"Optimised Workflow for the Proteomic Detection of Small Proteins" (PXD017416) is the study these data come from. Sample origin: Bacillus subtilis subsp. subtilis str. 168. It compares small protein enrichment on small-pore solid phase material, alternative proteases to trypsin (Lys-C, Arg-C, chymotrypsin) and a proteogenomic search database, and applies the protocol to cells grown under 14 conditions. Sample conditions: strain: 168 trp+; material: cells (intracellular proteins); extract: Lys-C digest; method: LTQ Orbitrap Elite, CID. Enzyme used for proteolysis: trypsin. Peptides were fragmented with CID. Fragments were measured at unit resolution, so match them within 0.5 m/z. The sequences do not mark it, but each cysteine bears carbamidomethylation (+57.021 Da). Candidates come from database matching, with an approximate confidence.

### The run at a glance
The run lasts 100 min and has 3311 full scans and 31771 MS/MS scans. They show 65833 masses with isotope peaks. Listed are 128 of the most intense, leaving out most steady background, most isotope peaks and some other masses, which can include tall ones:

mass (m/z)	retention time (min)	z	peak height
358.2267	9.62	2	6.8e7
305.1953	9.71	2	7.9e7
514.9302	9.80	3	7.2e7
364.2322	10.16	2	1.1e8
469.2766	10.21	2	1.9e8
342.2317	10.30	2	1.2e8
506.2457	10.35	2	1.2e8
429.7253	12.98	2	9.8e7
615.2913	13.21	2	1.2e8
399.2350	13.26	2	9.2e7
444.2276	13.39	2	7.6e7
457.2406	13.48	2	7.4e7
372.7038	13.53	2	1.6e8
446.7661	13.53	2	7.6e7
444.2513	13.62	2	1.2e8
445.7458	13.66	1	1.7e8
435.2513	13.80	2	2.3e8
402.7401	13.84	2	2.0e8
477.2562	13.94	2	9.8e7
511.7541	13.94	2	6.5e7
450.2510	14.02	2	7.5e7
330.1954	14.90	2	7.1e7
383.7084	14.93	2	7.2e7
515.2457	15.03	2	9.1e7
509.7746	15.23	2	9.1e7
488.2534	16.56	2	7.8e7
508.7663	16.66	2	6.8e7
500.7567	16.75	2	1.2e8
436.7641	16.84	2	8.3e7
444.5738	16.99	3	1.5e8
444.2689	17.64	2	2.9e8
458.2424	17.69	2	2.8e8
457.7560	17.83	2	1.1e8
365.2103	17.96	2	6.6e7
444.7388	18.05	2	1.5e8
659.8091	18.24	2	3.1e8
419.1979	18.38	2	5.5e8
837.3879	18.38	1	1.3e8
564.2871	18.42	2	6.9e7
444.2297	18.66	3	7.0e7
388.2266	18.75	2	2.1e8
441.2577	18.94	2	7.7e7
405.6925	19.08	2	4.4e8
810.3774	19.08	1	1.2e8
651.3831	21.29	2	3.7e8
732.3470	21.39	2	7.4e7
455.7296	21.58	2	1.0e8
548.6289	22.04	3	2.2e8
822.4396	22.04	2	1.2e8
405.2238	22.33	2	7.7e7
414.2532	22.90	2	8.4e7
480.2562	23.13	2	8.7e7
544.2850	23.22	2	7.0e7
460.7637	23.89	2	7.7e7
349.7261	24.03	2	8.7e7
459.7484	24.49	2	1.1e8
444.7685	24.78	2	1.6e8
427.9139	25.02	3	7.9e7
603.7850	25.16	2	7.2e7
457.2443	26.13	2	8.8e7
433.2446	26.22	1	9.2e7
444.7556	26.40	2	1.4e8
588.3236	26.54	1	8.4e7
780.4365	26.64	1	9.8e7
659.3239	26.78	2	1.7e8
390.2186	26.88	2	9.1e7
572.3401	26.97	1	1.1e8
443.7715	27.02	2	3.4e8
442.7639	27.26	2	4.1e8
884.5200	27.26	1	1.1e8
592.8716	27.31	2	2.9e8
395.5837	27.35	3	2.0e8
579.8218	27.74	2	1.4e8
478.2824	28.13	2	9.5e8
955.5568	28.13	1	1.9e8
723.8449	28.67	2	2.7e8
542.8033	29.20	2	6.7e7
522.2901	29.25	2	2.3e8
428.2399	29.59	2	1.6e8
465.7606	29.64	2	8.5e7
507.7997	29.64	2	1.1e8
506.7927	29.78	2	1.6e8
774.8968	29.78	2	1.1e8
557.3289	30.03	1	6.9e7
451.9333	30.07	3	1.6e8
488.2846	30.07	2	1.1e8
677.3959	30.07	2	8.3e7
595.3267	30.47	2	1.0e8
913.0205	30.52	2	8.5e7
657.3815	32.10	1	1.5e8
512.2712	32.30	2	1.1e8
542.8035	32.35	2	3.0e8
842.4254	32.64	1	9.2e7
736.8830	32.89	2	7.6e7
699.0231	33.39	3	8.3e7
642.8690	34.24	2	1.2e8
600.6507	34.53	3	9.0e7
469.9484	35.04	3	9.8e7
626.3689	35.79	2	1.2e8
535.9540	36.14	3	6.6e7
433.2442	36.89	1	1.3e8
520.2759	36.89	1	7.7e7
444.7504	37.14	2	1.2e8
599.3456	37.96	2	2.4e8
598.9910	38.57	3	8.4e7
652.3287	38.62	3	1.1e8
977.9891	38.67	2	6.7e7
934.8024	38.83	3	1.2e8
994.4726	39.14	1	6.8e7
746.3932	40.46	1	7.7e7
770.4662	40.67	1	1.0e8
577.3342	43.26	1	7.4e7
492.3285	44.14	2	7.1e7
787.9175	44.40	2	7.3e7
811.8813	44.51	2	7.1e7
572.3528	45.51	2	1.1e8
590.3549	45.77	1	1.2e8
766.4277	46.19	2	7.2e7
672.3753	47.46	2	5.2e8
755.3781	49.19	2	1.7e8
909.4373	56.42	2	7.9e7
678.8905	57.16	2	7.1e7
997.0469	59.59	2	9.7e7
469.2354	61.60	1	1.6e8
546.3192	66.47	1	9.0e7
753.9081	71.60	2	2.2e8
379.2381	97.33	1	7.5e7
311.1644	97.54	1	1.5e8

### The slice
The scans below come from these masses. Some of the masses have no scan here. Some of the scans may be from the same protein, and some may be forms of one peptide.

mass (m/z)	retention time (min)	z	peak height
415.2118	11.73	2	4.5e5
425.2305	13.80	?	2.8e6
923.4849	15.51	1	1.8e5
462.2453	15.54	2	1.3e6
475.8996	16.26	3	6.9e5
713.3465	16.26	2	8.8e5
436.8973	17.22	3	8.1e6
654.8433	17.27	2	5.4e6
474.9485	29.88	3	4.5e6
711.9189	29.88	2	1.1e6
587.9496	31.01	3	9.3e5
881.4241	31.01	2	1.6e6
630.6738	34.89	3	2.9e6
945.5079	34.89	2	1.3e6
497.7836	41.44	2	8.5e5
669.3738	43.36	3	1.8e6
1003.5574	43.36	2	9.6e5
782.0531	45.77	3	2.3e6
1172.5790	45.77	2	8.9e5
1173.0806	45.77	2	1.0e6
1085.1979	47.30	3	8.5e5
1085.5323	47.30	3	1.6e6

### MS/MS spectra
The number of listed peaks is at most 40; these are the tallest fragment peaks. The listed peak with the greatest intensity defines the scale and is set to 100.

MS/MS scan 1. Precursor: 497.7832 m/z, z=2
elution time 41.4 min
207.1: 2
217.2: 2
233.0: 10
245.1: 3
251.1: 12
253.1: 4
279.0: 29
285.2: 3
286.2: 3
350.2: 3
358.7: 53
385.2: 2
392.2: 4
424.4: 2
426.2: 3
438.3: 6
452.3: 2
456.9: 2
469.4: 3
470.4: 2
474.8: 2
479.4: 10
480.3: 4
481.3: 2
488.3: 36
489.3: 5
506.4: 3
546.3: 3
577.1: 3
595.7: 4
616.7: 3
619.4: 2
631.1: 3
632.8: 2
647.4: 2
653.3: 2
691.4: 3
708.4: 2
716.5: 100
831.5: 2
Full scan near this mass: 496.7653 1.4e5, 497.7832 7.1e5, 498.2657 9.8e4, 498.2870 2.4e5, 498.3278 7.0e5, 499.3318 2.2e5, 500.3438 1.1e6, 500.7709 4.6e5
Explained peaks:
* 506.4 = y4+
* 716.5 = y6+
* 358.7 = y6++
* 831.5 = y7+
* 279.0 = b2+
* 251.1 = a2+
* 488.3 = p-H2O++
Match: YDPIFIVK (confidence 0.95)

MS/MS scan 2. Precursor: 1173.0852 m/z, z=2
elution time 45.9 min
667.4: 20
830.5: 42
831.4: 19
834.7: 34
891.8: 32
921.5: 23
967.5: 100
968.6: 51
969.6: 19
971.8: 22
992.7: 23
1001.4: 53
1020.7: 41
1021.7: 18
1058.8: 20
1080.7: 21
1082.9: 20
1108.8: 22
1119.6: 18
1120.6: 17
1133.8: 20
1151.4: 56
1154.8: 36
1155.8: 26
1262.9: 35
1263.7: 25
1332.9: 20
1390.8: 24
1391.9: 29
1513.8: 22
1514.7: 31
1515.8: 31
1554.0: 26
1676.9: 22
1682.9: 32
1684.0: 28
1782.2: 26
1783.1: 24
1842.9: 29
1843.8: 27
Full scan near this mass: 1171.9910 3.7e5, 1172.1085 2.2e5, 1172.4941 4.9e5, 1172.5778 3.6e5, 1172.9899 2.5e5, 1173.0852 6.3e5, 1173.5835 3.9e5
Explained peaks:
* 1082.9 = y9+
* 834.7 = b8+
* 891.8 = b9+
* 1020.7 = b10+
* 1133.8 = b11+
* 1262.9 = b12+
* 1390.8 = b13+
* 1554.0 = b14+
* 1682.9 = b15+
* 1782.2 = b16+
* 992.7 = a10+
* 1021.7 = b10+ isotope
* 1263.7 = b12+ isotope
* 1684.0 = b15+ isotope
* 1783.1 = b16+ isotope
Match: TGITRSAFGELEQYEVMVDAK selected as M+1 (confidence 0.85)

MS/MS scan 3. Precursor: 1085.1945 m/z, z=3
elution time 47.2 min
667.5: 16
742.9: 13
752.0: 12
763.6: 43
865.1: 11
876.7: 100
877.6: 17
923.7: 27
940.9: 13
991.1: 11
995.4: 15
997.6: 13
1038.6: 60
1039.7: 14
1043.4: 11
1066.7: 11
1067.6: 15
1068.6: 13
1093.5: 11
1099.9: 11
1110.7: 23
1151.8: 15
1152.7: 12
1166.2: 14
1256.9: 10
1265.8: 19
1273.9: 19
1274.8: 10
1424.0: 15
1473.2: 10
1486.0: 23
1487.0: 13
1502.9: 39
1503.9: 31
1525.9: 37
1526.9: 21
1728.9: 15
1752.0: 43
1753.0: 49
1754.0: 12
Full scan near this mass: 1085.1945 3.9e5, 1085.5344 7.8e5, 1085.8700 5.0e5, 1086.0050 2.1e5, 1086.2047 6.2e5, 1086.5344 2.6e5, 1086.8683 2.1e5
Explained peaks:
* 923.7 = y8+
* 1038.6 = y9+
* 1151.8 = y10+
* 1265.8 = y11+
* 1525.9 = y13+
* 763.6 = y13++
* 1752.0 = y15+
* 876.7 = y15++
* 940.9 = y16++
* 991.1 = y17++
* 667.5 = b6+
* 997.6 = b9+
* 1110.7 = b10+
* 1273.9 = b11+
* 1502.9 = b13+
* 752.0 = b13++
* 1728.9 = b15+
* 865.1 = b15++
* 995.4 = b17++
* 1166.2 = b20++
* 1473.2 = b26++
* 1099.9 = b19-H2O++
* 1256.9 = y21-H2O++ or b11-NH3+
* 1039.7 = y9+ isotope
* 1152.7 = y10+ isotope
* 1274.8 = b11+ isotope
* 1503.9 = b13+ isotope
* 1526.9 = y13+ isotope
* 1753.0 = y15+ isotope
Match: QRGPIDGSWIYTQPEPYNIN[Deamidated]GETVQVYK (confidence 0.85)

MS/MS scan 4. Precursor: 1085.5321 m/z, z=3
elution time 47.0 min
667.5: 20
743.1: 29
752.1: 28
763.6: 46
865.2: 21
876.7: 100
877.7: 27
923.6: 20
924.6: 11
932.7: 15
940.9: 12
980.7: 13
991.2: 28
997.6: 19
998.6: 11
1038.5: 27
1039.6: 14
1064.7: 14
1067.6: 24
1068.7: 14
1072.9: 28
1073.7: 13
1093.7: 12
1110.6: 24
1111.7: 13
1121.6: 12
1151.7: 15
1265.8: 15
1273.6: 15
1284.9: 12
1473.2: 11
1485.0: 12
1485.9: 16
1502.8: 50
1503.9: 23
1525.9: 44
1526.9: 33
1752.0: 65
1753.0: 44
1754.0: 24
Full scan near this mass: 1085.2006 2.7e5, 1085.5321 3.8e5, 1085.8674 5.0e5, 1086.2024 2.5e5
Explained peaks:
* 923.6 = y8+
* 1038.5 = y9+
* 1151.7 = y10+
* 1265.8 = y11+
* 1525.9 = y13+
* 763.6 = y13++
* 1752.0 = y15+
* 876.7 = y15++
* 940.9 = y16++
* 991.2 = y17++
* 1072.9 = y18++
* 667.5 = b6+
* 997.6 = b9+
* 1110.6 = b10+
* 1273.6 = b11+
* 1502.8 = b13+
* 752.1 = b13++
* 865.2 = b15++
* 1473.2 = b26++
* 924.6 = y8+ isotope
* 998.6 = b9+ isotope
* 1039.6 = y9+ isotope
* 1111.7 = b10+ isotope
* 1503.9 = b13+ isotope
* 1526.9 = y13+ isotope
* 1753.0 = y15+ isotope
Match: QRGPIDGSWIYTQPEPYNIN[Deamidated]GETVQVYK selected as M+1 (confidence 0.80)

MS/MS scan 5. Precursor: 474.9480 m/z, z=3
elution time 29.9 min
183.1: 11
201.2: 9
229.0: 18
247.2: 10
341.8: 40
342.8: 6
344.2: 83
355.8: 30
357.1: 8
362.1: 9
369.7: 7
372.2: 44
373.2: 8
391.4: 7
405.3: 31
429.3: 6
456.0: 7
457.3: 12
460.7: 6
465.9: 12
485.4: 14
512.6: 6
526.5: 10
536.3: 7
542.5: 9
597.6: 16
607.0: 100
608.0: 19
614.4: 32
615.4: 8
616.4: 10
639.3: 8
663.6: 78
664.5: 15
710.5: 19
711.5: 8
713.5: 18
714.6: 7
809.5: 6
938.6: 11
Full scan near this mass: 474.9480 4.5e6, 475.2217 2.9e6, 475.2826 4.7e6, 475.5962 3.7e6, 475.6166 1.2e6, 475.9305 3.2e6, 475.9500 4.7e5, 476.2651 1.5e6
Explained peaks:
* 372.2 = y4+
* 485.4 = y5+
* 614.4 = y6+
* 713.5 = y7+
* 357.1 = y7++
* 542.5 = y10++
* 362.1 = y10+++
* 607.0 = y11++
* 663.6 = y12++
* 710.5 = b6+
* 355.8 = b6++
* 809.5 = b7+
* 405.3 = b7++
* 938.6 = b8+
* 526.5 = b9++
* 639.3 = b12++
* 373.2 = y4+ isotope
* 615.4 = y6+ isotope
* 711.5 = b6+ isotope
* 714.6 = y7+ isotope
Match: PLERTIVEIPAGK (confidence 0.99)

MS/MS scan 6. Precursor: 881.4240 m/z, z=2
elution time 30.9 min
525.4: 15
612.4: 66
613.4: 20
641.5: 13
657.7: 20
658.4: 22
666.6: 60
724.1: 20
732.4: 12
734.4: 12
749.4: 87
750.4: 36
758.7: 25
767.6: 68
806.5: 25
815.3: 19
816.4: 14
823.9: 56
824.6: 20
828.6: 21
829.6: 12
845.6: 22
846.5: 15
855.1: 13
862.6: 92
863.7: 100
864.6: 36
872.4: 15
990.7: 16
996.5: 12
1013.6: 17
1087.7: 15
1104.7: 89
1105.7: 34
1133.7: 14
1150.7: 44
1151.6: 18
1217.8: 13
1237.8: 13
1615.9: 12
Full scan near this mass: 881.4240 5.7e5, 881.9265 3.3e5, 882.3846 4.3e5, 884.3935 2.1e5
Explained peaks:
* 525.4 = y4+
* 612.4 = y5+
* 749.4 = y6+
* 862.6 = y7+
* 990.7 = y8+
* 1104.7 = y9+
* 1217.8 = y10+
* 666.6 = y11++
* 724.1 = y12++
* 767.6 = y13++
* 823.9 = y14++
* 658.4 = b6+
* 1013.6 = b9+
* 1150.7 = b10+
* 1237.8 = b11+
* 1615.9 = b14+
* 732.4 = y6-NH3+
* 845.6 = y7-NH3+
* 1087.7 = y9-NH3+
* 641.5 = b6-NH3+
* 996.5 = b9-NH3+
* 1133.7 = b10-NH3+
* 872.4 = p-H2O++
* 613.4 = y5+ isotope
* 750.4 = y6+ isotope
* 846.5 = y7-NH3+ isotope
* 1105.7 = y9+ isotope
* 1151.6 = b10+ isotope
Match: DLSDNINQLHSSQYK (confidence 0.99)

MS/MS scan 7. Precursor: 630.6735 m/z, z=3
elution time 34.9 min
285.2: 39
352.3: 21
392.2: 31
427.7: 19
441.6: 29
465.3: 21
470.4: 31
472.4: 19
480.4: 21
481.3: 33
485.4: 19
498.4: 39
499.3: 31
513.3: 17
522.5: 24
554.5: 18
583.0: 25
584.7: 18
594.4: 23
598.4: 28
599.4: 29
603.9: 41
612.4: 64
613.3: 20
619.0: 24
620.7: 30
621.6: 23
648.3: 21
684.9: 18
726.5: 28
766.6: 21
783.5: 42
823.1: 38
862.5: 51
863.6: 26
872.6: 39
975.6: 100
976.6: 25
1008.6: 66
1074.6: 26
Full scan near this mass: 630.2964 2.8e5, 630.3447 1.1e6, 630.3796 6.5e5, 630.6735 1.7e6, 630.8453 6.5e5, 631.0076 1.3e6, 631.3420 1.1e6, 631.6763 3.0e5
Explained peaks:
* 522.5 = y4+
* 1008.6 = y9+
* 554.5 = y10++
* 583.0 = y11++
* 485.4 = b5+
* 598.4 = b6+
* 726.5 = b7+
* 783.5 = b8+
* 392.2 = b8++
* 441.6 = b9++
* 470.4 = b10++
* 584.7 = b12++
* 620.7 = b13++
* 684.9 = b14++
* 766.6 = b15++
* 823.1 = b16++
* 872.6 = b17++
Match: RGSALLQGVGNDAEYIVK (confidence 0.99)

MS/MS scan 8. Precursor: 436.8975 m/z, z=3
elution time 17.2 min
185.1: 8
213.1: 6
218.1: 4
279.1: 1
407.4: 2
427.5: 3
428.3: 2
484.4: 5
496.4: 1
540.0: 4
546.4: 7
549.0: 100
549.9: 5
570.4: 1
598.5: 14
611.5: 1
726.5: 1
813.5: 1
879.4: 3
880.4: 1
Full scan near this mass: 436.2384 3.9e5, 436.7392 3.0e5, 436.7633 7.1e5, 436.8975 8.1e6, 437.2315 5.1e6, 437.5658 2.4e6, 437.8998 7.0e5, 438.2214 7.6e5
Explained peaks:
* 218.1 = y2+
* 484.4 = y8++
* 549.0 = y9++
* 598.5 = y10++
* 213.1 = b2+
* 813.5 = b7+
* 546.4 = b9++
* 540.0 = y9-H2O++
* 185.1 = a2+
Match: LVESREVYDAK (confidence 0.99)

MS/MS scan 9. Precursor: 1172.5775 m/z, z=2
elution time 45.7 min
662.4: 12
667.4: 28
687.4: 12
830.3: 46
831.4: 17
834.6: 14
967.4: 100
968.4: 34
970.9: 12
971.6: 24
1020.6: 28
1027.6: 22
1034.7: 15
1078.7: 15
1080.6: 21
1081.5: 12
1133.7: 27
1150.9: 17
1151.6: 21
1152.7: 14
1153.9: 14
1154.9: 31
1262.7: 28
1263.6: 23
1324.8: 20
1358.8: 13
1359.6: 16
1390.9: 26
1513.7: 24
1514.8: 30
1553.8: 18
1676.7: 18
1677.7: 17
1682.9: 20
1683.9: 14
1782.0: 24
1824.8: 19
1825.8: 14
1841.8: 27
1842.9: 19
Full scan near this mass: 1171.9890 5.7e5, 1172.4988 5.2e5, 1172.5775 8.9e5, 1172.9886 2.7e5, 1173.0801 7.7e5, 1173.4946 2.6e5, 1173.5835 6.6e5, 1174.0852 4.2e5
Explained peaks:
* 662.4 = y6+
* 1324.8 = y11+
* 687.4 = b7+
* 834.6 = b8+
* 1020.6 = b10+
* 1133.7 = b11+
* 1262.7 = b12+
* 1390.9 = b13+
* 1553.8 = b14+
* 1682.9 = b15+
* 1782.0 = b16+
* 1263.6 = b12+ isotope
* 1683.9 = b15+ isotope
Match: TGITRSAFGELEQYEVMVDAK (confidence 0.90)

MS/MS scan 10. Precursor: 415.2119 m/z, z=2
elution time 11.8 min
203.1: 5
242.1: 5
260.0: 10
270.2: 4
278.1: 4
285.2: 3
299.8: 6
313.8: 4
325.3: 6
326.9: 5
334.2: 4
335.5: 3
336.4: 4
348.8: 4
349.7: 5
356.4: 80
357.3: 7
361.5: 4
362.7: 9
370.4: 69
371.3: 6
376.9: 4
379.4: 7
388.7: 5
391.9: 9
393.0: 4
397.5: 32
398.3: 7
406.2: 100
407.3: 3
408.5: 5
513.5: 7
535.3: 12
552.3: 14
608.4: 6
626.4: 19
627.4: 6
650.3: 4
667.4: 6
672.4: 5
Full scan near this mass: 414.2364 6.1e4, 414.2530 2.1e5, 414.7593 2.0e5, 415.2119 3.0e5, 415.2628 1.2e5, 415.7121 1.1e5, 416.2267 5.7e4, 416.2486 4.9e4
Explained peaks:
* 278.1 = y3+
* 285.2 = b2+
* 552.3 = b5+
* 667.4 = b6+
* 362.7 = b7++
* 260.0 = y3-H2O+
* 535.3 = b5-NH3+
* 650.3 = b6-NH3+
* 406.2 = p-H2O++
Match: QRGPIDGS (confidence 0.95)

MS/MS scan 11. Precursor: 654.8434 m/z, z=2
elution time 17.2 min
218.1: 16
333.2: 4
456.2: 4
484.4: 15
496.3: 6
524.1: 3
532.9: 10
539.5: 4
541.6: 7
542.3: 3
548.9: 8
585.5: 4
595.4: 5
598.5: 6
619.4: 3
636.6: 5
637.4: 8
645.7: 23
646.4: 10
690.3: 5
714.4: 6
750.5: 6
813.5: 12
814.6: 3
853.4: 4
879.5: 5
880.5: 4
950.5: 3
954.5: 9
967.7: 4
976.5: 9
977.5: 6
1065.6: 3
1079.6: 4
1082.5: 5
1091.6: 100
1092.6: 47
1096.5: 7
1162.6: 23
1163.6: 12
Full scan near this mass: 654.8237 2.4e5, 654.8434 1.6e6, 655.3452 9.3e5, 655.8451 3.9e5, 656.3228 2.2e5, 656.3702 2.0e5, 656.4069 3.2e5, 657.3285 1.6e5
The same neutral mass as scan 8, in a different charge state and at about the same time. The peaks in common include scan 8's b7+, y2+, y8++, y9++ and y10++.
Explained peaks:
* 218.1 = y2+
* 333.2 = y3+
* 496.3 = y4+
* 595.4 = y5+
* 484.4 = y8++
* 1096.5 = y9+
* 548.9 = y9++
* 598.5 = y10++
* 714.4 = b6+
* 813.5 = b7+
* 976.5 = b8+
* 1091.6 = b9+
* 1162.6 = b10+
* 950.5 = y8-NH3+
* 1079.6 = y9-NH3+
* 645.7 = p-H2O++
* 814.6 = b7+ isotope
* 977.5 = b8+ isotope
* 1092.6 = b9+ isotope
* 1163.6 = b10+ isotope
Match: LVESREVYDAK (confidence 0.99)

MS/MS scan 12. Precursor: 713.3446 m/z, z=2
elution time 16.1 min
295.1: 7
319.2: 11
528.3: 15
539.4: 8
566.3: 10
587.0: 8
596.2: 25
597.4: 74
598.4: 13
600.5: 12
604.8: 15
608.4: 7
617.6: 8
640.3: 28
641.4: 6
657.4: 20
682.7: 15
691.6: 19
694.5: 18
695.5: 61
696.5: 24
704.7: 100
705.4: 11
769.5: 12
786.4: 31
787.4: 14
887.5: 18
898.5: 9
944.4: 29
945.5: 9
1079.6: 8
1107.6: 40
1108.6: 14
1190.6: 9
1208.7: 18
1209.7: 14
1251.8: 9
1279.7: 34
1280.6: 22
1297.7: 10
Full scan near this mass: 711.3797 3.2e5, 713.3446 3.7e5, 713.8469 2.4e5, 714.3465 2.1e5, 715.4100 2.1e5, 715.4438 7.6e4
Explained peaks:
* 319.2 = y3+
* 539.4 = y5+
* 769.5 = y7+
* 898.5 = y8+
* 528.3 = b4+
* 657.4 = b5+
* 786.4 = b6+
* 887.5 = b7+
* 944.4 = b8+
* 1107.6 = b9+
* 1208.7 = b10+
* 604.8 = b10++
* 1279.7 = b11+
* 1190.6 = b10-H2O+
* 704.7 = p-H2O++
* 787.4 = b6+ isotope
* 945.5 = b8+ isotope
* 1108.6 = b9+ isotope
* 1209.7 = b10+ isotope
* 1280.6 = b11+ isotope
Match: RELEEETGYTAK (confidence 0.99)

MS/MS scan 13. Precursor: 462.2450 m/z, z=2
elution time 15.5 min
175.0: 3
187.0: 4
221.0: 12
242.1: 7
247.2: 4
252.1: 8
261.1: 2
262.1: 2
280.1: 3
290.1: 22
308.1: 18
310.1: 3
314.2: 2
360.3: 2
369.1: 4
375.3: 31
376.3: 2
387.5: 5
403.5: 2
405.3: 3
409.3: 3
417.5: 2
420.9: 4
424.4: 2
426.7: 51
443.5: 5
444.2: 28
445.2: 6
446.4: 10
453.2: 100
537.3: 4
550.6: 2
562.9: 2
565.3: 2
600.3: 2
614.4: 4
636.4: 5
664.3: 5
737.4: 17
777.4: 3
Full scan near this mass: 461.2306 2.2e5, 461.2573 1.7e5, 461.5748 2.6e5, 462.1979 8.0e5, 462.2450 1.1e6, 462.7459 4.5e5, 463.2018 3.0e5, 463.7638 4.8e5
Explained peaks:
* 409.3 = y3+
* 537.3 = y4+
* 636.4 = y5+
* 737.4 = y6+
* 187.0 = b2+
* 614.4 = b6+
* 777.4 = b7+
* 453.2 = p-H2O++
Match: GETVQVYK (confidence 0.99)

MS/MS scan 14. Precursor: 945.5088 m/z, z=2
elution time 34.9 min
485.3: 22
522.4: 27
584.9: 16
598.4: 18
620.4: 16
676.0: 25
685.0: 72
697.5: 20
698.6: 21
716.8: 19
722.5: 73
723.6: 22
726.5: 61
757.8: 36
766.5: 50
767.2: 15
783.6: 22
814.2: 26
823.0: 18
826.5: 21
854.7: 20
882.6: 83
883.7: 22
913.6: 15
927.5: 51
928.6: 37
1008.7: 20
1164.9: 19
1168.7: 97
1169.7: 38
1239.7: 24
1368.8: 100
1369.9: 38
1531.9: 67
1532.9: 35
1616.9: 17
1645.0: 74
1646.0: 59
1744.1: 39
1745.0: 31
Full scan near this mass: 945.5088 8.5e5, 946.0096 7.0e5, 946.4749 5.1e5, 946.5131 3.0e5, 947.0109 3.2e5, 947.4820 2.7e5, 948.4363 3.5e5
The same neutral mass as scan 7, in a different charge state and at about the same time. Shared peaks include that scan's b7+, b8+, b12++, b13++, b14++, b16++, y4+ and y9+.
Explained peaks:
* 522.4 = y4+
* 722.5 = y6+
* 1008.7 = y9+
* 1164.9 = y11+
* 485.3 = b5+
* 598.4 = b6+
* 726.5 = b7+
* 783.6 = b8+
* 882.6 = b9+
* 1168.7 = b12+
* 584.9 = b12++
* 1239.7 = b13+
* 620.4 = b13++
* 1368.8 = b14+
* 685.0 = b14++
* 1531.9 = b15+
* 1645.0 = b16+
* 823.0 = b16++
* 1744.1 = b17+
* 814.2 = b16-H2O++
* 698.6 = a7+
* 854.7 = a9+
* 1616.9 = a16+
* 766.5 = b15++ or b8-NH3+
* 723.6 = y6+ isotope
* 883.7 = b9+ isotope
* 1169.7 = b12+ isotope
* 1369.9 = b14+ isotope
* 1532.9 = b15+ isotope
* 1646.0 = b16+ isotope
* 1745.0 = b17+ isotope
Match: RGSALLQGVGNDAEYIVK (confidence 0.99)

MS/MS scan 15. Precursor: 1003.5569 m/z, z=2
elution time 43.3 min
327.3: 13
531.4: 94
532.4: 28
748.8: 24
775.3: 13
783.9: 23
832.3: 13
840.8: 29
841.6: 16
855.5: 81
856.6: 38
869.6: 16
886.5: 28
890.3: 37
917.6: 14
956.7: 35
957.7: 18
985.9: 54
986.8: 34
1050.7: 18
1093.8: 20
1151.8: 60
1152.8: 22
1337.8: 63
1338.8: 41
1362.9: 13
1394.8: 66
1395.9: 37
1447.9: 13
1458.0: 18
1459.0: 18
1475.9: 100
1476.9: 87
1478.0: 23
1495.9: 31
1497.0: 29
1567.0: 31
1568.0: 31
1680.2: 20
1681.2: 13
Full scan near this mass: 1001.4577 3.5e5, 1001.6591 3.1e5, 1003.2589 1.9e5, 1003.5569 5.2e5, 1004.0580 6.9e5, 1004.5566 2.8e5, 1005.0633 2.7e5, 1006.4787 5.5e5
Explained peaks:
* 531.4 = y5+
* 855.5 = y8+
* 956.7 = y9+
* 1093.8 = y10+
* 1337.8 = y12+
* 1394.8 = y13+
* 1495.9 = y14+
* 748.8 = y14++
* 1567.0 = y15+
* 783.9 = y15++
* 1680.2 = y16+
* 840.8 = y16++
* 890.3 = y17++
* 327.3 = b3+
* 1050.7 = b10+
* 1151.8 = b11+
* 1362.9 = b13+
* 1475.9 = b14+
* 1458.0 = b14-H2O+
* 1447.9 = a14+
* 532.4 = y5+ isotope
* 856.6 = y8+ isotope
* 957.7 = y9+ isotope
* 1152.8 = b11+ isotope
* 1338.8 = y12+ isotope
* 1395.9 = y13+ isotope
* 1459.0 = b14-H2O+ isotope
* 1476.9 = b14+ isotope
* 1497.0 = y14+ isotope
* 1568.0 = y15+ isotope
* 1681.2 = y16+ isotope
Match: NLVIATGPFHTPNIPSISK (confidence 0.99)

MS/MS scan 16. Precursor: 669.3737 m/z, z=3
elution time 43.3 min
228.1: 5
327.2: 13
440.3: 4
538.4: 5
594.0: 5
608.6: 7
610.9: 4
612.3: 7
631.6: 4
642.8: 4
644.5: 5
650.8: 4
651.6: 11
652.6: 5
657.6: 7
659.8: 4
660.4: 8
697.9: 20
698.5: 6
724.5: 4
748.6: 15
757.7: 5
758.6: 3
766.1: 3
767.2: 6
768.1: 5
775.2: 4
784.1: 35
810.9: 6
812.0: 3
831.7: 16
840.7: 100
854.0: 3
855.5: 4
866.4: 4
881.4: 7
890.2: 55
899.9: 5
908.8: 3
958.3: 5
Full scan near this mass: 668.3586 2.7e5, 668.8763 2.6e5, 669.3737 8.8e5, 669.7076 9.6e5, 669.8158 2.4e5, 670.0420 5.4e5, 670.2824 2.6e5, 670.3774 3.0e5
The same neutral mass as scan 15, in a different charge state and at about the same time. Recurring here: that scan's b3+, y8+, y14++, y15++, y16++ and y17++.
Explained peaks:
* 644.5 = y6+
* 855.5 = y8+
* 697.9 = y13++
* 748.6 = y14++
* 784.1 = y15++
* 840.7 = y16++
* 890.2 = y17++
* 228.1 = b2+
* 327.2 = b3+
* 440.3 = b4+
* 612.3 = b6+
* 831.7 = y16-H2O++
* 651.6 = b7-H2O+
* 652.6 = b7-H2O+ isotope
Match: NLVIATGPFHTPNIPSISK (confidence 0.99)

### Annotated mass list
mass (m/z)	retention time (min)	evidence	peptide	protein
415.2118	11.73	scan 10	QRGPIDGS	ytzB
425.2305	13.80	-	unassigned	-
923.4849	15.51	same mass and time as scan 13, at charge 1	GETVQVYK	ytzB
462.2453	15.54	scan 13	GETVQVYK	ytzB
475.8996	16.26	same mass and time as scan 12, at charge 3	RELEEETGYTAK	nudF
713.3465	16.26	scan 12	RELEEETGYTAK	nudF
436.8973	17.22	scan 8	LVESREVYDAK	nudF
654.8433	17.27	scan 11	LVESREVYDAK	nudF
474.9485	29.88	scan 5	PLERTIVEIPAGK	nudF
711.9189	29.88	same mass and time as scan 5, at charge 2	PLERTIVEIPAGK	nudF
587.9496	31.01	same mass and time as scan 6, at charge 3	DLSDNINQLHSSQYK	czcO
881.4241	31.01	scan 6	DLSDNINQLHSSQYK	czcO
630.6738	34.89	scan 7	RGSALLQGVGNDAEYIVK	czcO
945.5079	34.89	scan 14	RGSALLQGVGNDAEYIVK	czcO
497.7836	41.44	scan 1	YDPIFIVK	ysnA
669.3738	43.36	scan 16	NLVIATGPFHTPNIPSISK	czcO
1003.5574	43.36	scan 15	NLVIATGPFHTPNIPSISK	czcO
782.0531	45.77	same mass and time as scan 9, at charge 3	TGITRSAFGELEQYEVMVDAK	ytzB
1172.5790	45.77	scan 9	TGITRSAFGELEQYEVMVDAK	ytzB
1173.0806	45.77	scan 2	TGITRSAFGELEQYEVMVDAK selected as M+1	ytzB
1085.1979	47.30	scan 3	QRGPIDGSWIYTQPEPYNIN[Deamidated]GETVQVYK	ytzB
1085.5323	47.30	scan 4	QRGPIDGSWIYTQPEPYNIN[Deamidated]GETVQVYK selected as M+1 (uncertain)	ytzB, if the peptide is right

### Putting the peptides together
- Scans 2, 3, 9, 10 and 13: 4 peptides of Uncharacterized protein YtzB (ytzB, O32065). These scans cover residues 44-92 of its 105 residues. Scan 4 may belong here too.
- Scans 5, 8, 11 and 12: 3 peptides of ADP-ribose pyrophosphatase (nudF, P54570). These scans cover residues 66-78, 91-102 and 157-167 of its 185 residues.
- Scans 6, 7, 14, 15 and 16: 3 peptides of Uncharacterized oxidoreductase CzcO (czcO, O07085). These scans cover residues 120-153 and 323-340 of its 345 residues.